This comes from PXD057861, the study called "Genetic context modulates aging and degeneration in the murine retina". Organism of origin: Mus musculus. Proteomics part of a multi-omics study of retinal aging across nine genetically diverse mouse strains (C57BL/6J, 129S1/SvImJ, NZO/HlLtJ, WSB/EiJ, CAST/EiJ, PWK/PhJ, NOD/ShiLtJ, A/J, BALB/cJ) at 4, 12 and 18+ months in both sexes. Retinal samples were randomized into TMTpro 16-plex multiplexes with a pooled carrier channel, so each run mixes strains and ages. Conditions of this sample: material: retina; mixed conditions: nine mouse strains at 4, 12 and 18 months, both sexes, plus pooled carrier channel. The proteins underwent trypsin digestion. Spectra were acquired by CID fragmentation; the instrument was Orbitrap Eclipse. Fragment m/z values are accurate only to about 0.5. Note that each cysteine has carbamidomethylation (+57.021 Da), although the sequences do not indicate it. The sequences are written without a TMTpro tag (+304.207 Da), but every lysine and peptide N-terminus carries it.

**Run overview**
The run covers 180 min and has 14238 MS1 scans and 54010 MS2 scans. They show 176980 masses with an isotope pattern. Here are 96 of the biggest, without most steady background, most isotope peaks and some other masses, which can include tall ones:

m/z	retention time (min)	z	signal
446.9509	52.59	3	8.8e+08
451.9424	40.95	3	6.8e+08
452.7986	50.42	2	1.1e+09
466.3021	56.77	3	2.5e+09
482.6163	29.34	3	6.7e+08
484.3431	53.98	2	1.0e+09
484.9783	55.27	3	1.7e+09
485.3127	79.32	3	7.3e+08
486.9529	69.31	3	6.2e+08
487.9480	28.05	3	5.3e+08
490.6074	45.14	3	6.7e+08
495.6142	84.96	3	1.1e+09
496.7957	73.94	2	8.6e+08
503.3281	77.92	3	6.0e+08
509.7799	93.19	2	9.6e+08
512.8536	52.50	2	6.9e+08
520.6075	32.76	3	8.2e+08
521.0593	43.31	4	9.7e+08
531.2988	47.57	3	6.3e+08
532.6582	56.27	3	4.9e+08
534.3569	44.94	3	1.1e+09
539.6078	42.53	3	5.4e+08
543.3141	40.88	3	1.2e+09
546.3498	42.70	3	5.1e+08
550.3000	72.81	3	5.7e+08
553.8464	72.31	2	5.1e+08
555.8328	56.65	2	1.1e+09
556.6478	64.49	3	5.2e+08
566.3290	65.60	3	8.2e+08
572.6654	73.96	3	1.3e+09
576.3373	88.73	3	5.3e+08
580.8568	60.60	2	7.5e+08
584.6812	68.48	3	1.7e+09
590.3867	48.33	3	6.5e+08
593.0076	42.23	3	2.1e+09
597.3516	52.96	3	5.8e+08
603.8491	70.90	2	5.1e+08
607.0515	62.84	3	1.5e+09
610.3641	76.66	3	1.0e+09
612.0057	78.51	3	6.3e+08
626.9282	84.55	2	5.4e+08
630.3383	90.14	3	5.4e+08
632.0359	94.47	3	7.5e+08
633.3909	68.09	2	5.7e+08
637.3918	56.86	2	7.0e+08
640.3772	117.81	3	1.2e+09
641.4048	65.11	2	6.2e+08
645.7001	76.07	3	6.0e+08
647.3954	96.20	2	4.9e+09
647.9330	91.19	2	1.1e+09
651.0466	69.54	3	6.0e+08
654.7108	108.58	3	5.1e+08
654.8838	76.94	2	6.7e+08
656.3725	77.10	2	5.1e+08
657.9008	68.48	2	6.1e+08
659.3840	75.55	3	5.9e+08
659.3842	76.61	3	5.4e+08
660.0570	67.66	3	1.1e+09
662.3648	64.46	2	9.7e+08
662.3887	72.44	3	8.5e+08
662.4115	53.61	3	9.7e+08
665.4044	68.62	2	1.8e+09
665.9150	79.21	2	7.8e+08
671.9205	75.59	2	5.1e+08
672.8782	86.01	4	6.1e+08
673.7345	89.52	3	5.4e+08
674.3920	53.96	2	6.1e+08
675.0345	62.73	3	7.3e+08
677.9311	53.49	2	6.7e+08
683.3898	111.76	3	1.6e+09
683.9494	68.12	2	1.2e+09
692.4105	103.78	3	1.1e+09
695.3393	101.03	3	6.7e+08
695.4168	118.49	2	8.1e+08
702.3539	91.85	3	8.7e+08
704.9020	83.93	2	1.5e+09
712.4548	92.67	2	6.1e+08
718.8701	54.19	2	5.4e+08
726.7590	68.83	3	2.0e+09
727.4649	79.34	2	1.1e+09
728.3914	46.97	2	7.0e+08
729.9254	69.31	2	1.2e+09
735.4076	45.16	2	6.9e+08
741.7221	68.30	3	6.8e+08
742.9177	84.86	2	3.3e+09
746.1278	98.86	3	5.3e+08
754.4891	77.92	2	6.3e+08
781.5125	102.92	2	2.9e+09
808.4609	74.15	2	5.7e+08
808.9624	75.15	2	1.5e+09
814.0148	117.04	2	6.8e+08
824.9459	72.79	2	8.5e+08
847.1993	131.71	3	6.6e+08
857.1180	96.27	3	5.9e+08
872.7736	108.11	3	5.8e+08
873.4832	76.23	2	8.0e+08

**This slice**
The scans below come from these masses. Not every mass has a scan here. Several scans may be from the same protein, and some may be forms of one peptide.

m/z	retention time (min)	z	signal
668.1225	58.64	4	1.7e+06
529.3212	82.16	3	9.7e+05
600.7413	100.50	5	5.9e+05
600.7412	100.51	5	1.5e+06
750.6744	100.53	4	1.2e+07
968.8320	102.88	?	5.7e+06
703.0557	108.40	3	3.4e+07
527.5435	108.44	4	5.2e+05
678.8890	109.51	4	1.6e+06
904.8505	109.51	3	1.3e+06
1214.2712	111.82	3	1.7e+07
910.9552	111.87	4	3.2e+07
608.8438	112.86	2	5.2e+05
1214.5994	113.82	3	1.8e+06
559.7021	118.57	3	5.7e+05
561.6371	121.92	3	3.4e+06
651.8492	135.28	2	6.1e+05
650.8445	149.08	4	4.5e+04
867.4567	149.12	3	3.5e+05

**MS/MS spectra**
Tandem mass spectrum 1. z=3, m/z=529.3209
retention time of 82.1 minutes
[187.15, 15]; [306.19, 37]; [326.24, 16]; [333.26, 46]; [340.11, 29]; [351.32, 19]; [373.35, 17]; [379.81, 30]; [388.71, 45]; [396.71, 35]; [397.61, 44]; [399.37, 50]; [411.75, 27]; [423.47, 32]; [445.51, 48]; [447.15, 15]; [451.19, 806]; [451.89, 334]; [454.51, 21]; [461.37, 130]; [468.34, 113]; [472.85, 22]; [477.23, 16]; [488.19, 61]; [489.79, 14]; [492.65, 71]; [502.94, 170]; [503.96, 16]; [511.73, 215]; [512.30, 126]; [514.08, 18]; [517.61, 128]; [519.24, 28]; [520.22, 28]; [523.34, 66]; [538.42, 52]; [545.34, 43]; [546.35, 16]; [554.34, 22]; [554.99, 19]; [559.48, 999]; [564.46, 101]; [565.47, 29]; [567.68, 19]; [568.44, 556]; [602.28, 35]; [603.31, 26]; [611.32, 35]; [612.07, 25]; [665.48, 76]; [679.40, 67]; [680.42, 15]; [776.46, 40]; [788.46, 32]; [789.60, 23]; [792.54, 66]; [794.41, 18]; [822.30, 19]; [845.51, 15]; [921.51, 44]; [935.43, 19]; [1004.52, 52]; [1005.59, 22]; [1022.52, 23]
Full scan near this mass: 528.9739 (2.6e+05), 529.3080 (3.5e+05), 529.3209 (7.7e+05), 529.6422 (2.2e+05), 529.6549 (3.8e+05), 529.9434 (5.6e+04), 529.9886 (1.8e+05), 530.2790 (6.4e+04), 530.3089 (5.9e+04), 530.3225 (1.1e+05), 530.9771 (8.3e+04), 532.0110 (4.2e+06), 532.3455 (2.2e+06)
Peak identities: 451.19 [y1], 564.46 [y2], 665.48 [y3], 333.26 [y3^2+], 454.51 [y5^2+], 679.40 [b3], 792.54 [b4], 921.51 [b5], 461.37 [b5^2+], 1022.52 [b6], 511.73 [b6^2+], 568.44 [b7^2+], 776.46 [y4-H2O], 1004.52 [b6-H2O], 502.94 [b6-H2O^2+], 559.48 [b7-H2O^2+], 565.47 [y2 13C], 680.42 [b3 13C], 1005.59 [b6-H2O 13C]
Proposed peptide: TICIETIK - 99%

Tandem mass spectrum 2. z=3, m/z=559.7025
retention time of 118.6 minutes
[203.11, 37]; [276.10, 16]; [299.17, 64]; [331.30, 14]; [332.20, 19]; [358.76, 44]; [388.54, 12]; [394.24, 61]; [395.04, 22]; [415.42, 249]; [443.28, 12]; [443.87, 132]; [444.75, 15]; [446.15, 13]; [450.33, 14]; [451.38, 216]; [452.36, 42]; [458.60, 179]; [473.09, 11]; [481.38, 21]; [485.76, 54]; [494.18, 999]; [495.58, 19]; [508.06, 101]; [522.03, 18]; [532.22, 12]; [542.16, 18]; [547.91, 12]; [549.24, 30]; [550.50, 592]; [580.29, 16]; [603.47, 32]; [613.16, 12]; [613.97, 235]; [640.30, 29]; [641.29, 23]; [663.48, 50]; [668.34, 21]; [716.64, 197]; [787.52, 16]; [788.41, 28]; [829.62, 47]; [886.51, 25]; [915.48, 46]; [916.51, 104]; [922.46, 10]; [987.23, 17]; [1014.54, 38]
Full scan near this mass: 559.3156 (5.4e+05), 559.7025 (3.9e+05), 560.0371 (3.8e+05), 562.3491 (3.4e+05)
Peak identities: 451.38 [y1], 550.50 [y2], 663.48 [y3], 481.38 [y6^2+], 603.47 [b3], 716.64 [b4], 358.76 [b4^2+], 829.62 [b5], 415.42 [b5^2+], 886.51 [b6], 443.87 [b6^2+], 1014.54 [b7], 508.06 [b7^2+], 613.97 [b9^2+], 452.36 [y1 13C]
Proposed peptide: LNAILGQIVK - 99%

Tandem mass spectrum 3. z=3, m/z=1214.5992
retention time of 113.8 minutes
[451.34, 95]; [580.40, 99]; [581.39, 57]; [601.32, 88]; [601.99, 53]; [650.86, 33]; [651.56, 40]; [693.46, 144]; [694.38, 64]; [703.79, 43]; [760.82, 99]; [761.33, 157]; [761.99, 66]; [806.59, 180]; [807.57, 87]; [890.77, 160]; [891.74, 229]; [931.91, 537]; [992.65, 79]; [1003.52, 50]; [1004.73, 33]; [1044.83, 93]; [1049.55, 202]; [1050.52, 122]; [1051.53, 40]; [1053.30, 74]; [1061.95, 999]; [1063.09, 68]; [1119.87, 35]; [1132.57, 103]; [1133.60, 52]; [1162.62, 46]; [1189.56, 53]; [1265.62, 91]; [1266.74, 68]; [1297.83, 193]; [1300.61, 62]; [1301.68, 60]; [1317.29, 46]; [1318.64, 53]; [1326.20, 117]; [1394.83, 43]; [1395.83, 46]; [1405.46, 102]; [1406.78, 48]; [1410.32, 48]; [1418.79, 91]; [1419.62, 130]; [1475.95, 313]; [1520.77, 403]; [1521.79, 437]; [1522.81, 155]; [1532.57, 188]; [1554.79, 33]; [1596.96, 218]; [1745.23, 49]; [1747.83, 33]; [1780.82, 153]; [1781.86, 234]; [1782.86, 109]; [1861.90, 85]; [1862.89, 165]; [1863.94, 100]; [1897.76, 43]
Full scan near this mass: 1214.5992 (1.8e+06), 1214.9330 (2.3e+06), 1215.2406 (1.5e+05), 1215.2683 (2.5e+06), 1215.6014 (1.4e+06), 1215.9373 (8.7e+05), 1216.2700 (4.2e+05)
Peak identities: 451.34 [y1], 580.40 [y2], 693.46 [y3], 806.59 [y4], 992.65 [y5], 1049.55 [y6], 1265.62 [y8], 1394.83 [y9], 1554.79 [y10], 1780.82 [y12], 890.77 [y12^2+], 1061.95 [y15^2+], 1162.62 [y17^2+], 1003.52 [b6], 1132.57 [b7], 1318.64 [b9], 1520.77 [b11], 761.33 [b11^2+], 1861.90 [b14], 931.91 [b14^2+], 1044.83 [b16^2+], 1418.79 [b22^2+], 601.32 [b8-H2O^2+], 1300.61 [b9-H2O], 694.38 [y3 13C], 807.57 [y4 13C], 1050.52 [y6 13C], 1133.60 [b7 13C], 1266.74 [y8 13C], 1301.68 [b9-H2O 13C], 1395.83 [y9 13C], 1521.79 [b11 13C]
Proposed peptide: YLHTALESVSN[Deamidated]PEDPECESEGWLLEK - 75%; or another sequence or form - 25%

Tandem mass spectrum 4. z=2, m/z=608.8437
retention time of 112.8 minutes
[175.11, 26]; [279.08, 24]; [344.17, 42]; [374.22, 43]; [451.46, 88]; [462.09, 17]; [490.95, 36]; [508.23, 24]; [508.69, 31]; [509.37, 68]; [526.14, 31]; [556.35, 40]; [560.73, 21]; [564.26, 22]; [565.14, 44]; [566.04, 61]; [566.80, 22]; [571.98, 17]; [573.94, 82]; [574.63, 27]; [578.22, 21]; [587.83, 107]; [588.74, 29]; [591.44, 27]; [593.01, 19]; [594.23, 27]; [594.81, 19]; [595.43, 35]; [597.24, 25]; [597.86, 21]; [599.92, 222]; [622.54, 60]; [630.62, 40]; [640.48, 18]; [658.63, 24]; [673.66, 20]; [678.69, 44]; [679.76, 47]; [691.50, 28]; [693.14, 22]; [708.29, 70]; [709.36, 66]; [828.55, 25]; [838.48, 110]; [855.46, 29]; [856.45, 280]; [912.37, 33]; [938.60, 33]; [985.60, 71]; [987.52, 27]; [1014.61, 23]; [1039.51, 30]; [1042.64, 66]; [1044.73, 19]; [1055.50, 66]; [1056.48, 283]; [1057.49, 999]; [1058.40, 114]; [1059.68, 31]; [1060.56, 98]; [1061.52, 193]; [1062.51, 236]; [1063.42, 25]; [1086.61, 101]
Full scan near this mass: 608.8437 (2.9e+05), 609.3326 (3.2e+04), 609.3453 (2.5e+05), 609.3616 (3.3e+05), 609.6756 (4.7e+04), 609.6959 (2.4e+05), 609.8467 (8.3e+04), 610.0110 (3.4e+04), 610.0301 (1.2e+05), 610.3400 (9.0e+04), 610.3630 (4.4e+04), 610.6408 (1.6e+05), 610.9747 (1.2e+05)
Peak identities: 175.11 [y1], 508.23 [y3], 595.43 [y4], 708.29 [y5], 855.46 [y6], 509.37 [b2], 622.54 [b3], 856.45 [b5], 1042.64 [b6], 344.17 [y2-NH3], 578.22 [y4-NH3], 828.55 [a5], 1014.61 [a6], 838.48 [b5-H2O or y6-NH3], 599.92 [parent-H2O^2+]
Proposed peptide: GFLSFWR - 99%

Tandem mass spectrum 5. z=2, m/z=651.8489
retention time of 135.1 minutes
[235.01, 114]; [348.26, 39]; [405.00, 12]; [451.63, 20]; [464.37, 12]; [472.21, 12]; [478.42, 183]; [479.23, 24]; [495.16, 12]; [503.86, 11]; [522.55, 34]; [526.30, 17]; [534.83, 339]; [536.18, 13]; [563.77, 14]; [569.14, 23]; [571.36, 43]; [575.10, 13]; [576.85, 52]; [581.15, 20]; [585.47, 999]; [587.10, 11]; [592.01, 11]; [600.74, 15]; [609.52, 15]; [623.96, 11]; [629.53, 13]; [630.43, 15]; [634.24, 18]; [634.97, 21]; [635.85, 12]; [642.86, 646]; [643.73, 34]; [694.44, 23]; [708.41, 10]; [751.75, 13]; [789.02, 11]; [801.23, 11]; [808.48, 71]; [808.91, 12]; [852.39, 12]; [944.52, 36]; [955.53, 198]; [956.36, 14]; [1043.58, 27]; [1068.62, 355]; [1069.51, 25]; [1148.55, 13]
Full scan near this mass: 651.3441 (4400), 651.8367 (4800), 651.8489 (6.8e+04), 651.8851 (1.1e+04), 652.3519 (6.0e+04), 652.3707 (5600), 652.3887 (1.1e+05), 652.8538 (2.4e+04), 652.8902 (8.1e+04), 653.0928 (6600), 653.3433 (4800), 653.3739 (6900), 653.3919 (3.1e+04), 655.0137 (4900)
Peak identities: 235.01 [y2], 348.26 [y3], 694.44 [b3], 808.48 [b4], 955.53 [b5], 1068.62 [b6], 642.86 [parent-H2O^2+], 956.36 [b5 13C], 1069.51 [b6 13C]
Proposed peptide: FEINFLTD - 99%

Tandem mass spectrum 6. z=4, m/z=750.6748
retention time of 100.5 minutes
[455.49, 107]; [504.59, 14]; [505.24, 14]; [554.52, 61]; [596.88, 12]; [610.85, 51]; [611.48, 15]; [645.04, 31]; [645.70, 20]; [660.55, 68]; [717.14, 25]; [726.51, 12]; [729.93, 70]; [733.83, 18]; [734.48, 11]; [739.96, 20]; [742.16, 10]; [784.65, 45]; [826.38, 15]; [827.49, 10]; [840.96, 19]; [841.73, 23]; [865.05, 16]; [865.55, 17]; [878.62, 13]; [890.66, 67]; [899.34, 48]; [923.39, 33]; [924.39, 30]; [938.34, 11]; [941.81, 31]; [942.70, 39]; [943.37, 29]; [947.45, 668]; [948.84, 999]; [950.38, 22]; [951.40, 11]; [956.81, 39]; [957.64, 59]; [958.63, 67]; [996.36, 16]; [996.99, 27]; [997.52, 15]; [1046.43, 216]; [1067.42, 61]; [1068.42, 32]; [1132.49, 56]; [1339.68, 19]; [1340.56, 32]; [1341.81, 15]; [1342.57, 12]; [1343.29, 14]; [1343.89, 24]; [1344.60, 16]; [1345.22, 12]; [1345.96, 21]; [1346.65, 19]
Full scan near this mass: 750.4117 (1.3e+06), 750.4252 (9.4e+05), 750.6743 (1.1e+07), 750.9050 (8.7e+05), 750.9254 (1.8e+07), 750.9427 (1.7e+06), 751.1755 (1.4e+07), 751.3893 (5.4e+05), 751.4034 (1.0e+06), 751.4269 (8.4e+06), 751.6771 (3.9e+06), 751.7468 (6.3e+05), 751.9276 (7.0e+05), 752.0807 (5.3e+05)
Peak identities: 1067.42 [y10], 784.65 [y14^2+], 890.66 [y16^2+], 947.45 [y17^2+], 1046.43 [y19^2+], 455.49 [b3^2+], 554.52 [b5^2+], 610.85 [b6^2+], 660.55 [b7^2+], 717.14 [b8^2+], 1068.42 [y10 13C]
Proposed peptide: KGDVVIVLTGWRPGSGFTNTMR - 99%

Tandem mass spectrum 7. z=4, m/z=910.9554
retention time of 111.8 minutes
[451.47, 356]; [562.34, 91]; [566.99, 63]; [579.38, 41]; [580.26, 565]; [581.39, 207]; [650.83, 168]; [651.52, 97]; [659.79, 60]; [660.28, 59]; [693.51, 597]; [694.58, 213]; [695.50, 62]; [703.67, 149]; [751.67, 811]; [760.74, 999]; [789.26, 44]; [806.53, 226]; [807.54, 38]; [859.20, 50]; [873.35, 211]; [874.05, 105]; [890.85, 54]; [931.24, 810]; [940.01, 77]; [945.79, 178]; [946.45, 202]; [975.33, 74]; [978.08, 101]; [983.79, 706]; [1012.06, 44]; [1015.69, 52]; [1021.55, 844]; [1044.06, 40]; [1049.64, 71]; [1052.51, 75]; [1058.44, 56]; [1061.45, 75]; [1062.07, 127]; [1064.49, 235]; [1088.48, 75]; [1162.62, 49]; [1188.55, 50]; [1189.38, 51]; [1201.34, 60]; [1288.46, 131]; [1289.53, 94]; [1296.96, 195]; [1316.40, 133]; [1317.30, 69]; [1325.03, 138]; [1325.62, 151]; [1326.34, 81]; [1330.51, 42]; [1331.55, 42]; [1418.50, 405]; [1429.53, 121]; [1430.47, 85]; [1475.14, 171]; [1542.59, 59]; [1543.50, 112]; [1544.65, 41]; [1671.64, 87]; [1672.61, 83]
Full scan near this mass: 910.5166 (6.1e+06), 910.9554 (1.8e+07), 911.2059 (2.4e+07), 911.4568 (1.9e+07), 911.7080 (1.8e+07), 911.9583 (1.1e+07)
Peak identities: 451.47 [y1], 580.26 [y2], 693.51 [y3], 806.53 [y4], 1049.64 [y6], 1061.45 [y15^2+], 566.99 [b7^2+], 659.79 [b9^2+], 703.67 [b10^2+], 760.74 [b11^2+], 873.35 [b13^2+], 931.24 [b14^2+], 1044.06 [b16^2+], 1188.55 [b18^2+], 1296.96 [b20^2+], 1325.03 [b21^2+], 1418.50 [b22^2+], 1475.14 [b23^2+], 562.34 [y2-H2O], 1316.40 [b21-H2O^2+], 694.58 [y3 13C], 807.54 [y4 13C]
Proposed peptide: YLHTALESVSNPEDPECESEGWLLEK - 99%

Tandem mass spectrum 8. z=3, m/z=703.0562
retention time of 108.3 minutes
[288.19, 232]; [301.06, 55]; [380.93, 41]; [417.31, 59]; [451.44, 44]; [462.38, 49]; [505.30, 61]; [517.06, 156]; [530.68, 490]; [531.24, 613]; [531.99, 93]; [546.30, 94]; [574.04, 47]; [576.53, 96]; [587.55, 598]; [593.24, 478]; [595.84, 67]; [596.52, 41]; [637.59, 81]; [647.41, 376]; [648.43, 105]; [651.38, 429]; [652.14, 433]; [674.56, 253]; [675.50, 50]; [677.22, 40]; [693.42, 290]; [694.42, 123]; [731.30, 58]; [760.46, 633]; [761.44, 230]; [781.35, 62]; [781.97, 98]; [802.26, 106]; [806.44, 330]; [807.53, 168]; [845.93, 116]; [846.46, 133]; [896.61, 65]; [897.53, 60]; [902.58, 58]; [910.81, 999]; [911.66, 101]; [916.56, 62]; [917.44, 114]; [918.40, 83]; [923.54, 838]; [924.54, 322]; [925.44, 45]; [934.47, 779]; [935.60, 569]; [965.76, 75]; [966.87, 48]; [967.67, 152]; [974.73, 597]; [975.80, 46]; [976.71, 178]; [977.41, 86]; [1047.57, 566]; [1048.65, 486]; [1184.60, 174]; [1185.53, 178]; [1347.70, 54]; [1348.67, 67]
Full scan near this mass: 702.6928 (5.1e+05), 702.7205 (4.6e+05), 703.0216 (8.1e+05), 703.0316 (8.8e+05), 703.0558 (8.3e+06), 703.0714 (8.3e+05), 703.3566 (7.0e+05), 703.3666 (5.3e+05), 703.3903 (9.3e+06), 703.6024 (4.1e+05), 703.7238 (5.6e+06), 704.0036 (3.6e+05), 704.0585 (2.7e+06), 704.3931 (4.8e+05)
Peak identities: 288.19 [y2], 417.31 [y3], 546.30 [y4], 693.42 [y5], 806.44 [y6], 934.47 [y7], 1047.57 [y8], 1184.60 [y9], 593.24 [y9^2+], 1347.70 [y10], 674.56 [y10^2+], 802.26 [y13^2+], 505.30 [b2], 647.41 [b4], 760.46 [b5], 923.54 [b6], 531.24 [b7^2+], 587.55 [b8^2+], 651.38 [b9^2+], 781.35 [b11^2+], 845.93 [b12^2+], 910.81 [b13^2+], 916.56 [y7-H2O], 917.44 [y7-NH3], 648.43 [b4 13C], 694.42 [y5 13C], 761.44 [b5 13C], 807.53 [y6 13C], 918.40 [y7-NH3 13C], 924.54 [b6 13C], 935.60 [y7 13C]
Proposed peptide: AEAAIYHLQLFEELR - 99%

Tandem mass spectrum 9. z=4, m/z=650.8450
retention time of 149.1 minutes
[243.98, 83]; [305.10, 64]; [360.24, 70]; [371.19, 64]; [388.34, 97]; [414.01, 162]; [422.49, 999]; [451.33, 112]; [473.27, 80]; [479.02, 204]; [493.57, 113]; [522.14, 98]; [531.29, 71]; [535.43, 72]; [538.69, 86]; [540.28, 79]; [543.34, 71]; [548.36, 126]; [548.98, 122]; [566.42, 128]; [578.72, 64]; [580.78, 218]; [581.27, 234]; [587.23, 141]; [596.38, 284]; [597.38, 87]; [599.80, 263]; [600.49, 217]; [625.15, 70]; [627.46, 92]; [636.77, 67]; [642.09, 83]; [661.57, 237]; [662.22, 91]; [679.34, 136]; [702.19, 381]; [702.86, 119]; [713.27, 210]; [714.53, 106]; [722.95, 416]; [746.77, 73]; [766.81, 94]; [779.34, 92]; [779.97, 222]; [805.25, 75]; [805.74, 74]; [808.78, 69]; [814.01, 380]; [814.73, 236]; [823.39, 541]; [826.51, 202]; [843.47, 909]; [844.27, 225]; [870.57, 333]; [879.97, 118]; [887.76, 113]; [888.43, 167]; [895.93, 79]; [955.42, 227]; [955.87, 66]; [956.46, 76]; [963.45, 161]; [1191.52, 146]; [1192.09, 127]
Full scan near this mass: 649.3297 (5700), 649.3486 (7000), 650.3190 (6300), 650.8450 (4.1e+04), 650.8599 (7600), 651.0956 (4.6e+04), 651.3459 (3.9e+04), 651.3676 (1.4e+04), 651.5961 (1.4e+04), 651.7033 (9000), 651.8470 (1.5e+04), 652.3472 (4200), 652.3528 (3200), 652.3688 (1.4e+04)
Peak identities: 360.24 [y3], 473.27 [y4], 843.47 [y7], 422.49 [y7^2+], 479.02 [y8^2+], 578.72 [y10^2+], 702.19 [y12^2+], 766.81 [y13^2+], 888.43 [y15^2+], 713.27 [b4], 826.51 [b5], 955.42 [b6], 535.43 [b7^2+], 722.95 [b10^2+], 779.34 [b11^2+], 814.01 [b12-H2O^2+], 870.57 [b13-H2O^2+], 823.39 [y14^2+ or b12^2+], 844.27 [y7 13C]
Proposed peptide: GMYGIENEVFLSLPCILNAR - 99%

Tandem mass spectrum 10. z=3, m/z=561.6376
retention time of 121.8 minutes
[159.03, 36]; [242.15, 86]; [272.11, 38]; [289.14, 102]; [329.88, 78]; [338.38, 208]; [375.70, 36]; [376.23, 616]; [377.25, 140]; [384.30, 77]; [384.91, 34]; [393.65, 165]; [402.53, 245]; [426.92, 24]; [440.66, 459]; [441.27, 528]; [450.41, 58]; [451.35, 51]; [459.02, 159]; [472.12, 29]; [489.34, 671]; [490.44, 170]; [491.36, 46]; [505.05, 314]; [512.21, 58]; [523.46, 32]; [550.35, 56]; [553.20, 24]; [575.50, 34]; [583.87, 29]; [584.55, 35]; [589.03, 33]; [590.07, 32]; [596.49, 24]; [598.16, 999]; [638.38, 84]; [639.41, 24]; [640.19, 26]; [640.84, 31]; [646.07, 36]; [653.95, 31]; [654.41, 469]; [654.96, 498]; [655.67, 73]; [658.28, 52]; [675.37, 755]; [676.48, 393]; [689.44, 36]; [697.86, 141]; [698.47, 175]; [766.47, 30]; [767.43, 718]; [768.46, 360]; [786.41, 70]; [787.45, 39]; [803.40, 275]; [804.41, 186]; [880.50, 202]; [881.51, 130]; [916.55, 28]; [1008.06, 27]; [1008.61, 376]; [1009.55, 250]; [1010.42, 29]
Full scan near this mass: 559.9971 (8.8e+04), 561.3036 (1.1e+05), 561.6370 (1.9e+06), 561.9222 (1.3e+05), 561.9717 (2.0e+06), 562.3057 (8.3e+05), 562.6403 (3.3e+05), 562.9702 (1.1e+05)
Peak identities: 289.14 [y2], 376.23 [y3], 489.34 [y4], 675.37 [y5], 338.38 [y5^2+], 803.40 [y6], 402.53 [y6^2+], 916.55 [y7], 459.02 [y7^2+], 523.46 [y8^2+], 638.38 [b2], 767.43 [b3], 880.50 [b4], 1008.61 [b5], 505.05 [b5^2+], 598.16 [b6^2+], 654.41 [b7^2+], 697.86 [b8^2+], 272.11 [y2-NH3], 786.41 [y6-NH3], 159.03 [Imm-W], 377.25 [y3 13C], 490.44 [y4 13C], 639.41 [b2 13C], 676.48 [y5 13C], 768.46 [b3 13C], 787.45 [y6-NH3 13C], 881.51 [b4 13C], 1009.55 [b5 13C]
Proposed peptide: WFEIQWISNR - 99%

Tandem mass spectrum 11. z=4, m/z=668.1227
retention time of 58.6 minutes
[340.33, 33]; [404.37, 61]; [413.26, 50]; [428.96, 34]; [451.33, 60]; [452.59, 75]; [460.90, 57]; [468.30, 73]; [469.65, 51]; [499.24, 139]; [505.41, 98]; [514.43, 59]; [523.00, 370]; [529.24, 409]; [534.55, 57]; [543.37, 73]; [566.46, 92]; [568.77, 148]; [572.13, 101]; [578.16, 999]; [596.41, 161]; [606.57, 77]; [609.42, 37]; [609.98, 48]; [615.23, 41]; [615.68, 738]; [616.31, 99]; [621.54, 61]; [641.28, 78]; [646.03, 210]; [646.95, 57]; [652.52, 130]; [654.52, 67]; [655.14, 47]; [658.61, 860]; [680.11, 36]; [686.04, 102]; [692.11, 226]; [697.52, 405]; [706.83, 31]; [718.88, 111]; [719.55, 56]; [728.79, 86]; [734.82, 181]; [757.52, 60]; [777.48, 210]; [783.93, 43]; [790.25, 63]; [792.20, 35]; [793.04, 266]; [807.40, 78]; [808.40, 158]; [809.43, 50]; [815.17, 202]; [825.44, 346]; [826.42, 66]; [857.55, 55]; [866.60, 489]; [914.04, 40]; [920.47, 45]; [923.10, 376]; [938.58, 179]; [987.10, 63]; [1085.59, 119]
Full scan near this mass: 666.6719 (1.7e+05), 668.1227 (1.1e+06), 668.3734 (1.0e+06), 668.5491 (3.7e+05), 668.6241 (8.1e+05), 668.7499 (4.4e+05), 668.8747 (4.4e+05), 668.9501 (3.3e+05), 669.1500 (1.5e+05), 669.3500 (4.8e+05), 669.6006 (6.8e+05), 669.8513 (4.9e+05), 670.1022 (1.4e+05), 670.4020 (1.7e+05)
Peak identities: 340.33 [y3], 468.30 [y4], 596.41 [y5], 697.52 [y6], 825.44 [y7], 413.26 [y7^2+], 938.58 [y8], 1085.59 [y9], 543.37 [y9^2+], 757.52 [b9^2+], 505.41 [b9^3+], 793.04 [b10^2+], 529.24 [b10^3+], 866.60 [b11^2+], 923.10 [b12^2+], 615.68 [b12^3+], 987.10 [b13^2+], 692.11 [b14^3+], 734.82 [b15^3+], 777.48 [b16^3+], 815.17 [b17^3+], 451.33 [y4-NH3], 808.40 [y7-NH3], 809.43 [y7-NH3 13C], 826.42 [y7 13C]
Proposed peptide: PKPHSEAGTAFIQTQQLHA - 99%

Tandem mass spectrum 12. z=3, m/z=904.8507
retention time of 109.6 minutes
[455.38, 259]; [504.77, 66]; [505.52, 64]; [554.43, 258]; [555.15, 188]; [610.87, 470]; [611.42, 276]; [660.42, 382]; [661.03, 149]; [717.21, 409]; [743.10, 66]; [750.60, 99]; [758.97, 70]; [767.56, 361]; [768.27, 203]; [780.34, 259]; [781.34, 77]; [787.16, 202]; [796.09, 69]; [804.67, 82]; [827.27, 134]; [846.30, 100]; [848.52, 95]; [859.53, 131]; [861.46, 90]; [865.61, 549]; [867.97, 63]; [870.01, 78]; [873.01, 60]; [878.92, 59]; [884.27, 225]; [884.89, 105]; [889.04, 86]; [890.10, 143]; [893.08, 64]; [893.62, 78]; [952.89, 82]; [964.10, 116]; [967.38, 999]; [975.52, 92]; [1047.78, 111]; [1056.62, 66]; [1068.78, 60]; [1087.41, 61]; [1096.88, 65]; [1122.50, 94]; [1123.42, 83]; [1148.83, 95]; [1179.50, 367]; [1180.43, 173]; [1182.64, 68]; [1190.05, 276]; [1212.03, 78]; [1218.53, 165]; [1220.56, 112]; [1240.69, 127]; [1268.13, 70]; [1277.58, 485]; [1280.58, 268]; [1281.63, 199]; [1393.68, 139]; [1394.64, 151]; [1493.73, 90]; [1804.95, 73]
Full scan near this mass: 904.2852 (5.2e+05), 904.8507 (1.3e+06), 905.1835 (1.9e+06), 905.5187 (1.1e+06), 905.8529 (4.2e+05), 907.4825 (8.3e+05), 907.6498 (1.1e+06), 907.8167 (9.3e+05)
Compared with scan 6, the neutral mass is about 287.14 Da lighter. Shared peaks include that scan's b3^2+, b5^2+, b6^2+, b7^2+ and b8^2+. Moved by the same mass: that scan's y10 to 780.34 (y8 here).
Peak identities: 780.34 [y8], 1122.50 [y10], 1179.50 [y11], 1280.58 [y12], 1393.68 [y13], 455.38 [b3^2+], 504.77 [b4^2+], 554.43 [b5^2+], 1220.56 [b6], 610.87 [b6^2+], 660.42 [b7^2+], 717.21 [b8^2+], 767.56 [b9^2+], 796.09 [b10^2+], 889.04 [b11^2+], 967.38 [b12^2+], 1190.05 [b17^2+], 1240.69 [b18^2+], 827.27 [b18^3+], 865.61 [b19^3+], 893.62 [y17-H2O^2+], 787.16 [b10-H2O^2+], 781.34 [y8 13C], 1123.42 [y10 13C], 1180.43 [y11 13C], 1281.63 [y12 13C], 1394.64 [y13 13C]
Proposed peptide: KGDVVIVLTGWRPGSGFTNT - 99%

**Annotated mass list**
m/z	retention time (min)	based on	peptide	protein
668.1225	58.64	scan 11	PKPHSEAGTAFIQTQQLHA	Pkm
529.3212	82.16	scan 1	TICIETIK	Fbn1
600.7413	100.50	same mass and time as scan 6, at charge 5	KGDVVIVLTGWRPGSGFTNTMR	Pkm
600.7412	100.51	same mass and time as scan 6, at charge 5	KGDVVIVLTGWRPGSGFTNTMR	Pkm
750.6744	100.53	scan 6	KGDVVIVLTGWRPGSGFTNTMR	Pkm
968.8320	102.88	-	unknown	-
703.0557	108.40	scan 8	AEAAIYHLQLFEELR	Pkm
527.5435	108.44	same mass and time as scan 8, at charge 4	AEAAIYHLQLFEELR	Pkm
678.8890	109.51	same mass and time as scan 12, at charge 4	KGDVVIVLTGWRPGSGFTNT	Pkm
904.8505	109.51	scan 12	KGDVVIVLTGWRPGSGFTNT	Pkm
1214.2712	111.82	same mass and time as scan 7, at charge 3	YLHTALESVSNPEDPECESEGWLLEK	Prph2
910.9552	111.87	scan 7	YLHTALESVSNPEDPECESEGWLLEK	Prph2
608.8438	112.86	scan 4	GFLSFWR	Slc25a4
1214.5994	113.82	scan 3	YLHTALESVSN[Deamidated]PEDPECESEGWLLEK (uncertain)	Prph2, if the peptide is right
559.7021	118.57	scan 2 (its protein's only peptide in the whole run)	LNAILGQIVK	Gria1 (rests on one peptide)
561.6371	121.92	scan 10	WFEIQWISNR	Prph2
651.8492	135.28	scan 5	FEINFLTD	Grifin
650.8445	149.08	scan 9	GMYGIENEVFLSLPCILNAR	Ldhb
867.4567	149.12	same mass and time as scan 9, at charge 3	GMYGIENEVFLSLPCILNAR	Ldhb

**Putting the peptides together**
- Scans 6, 8, 11 and 12: 4 peptides of Pyruvate kinase PKM (Pkm, P52480). These scans cover residues 2-20, 385-399 and 505-526 of its 531 residues.
- Scans 7 and 10: 2 peptides of Peripherin-2 (Prph2, P15499). These scans cover residues 174-183 and 285-310 of its 346 residues. Scan 3 may belong here too.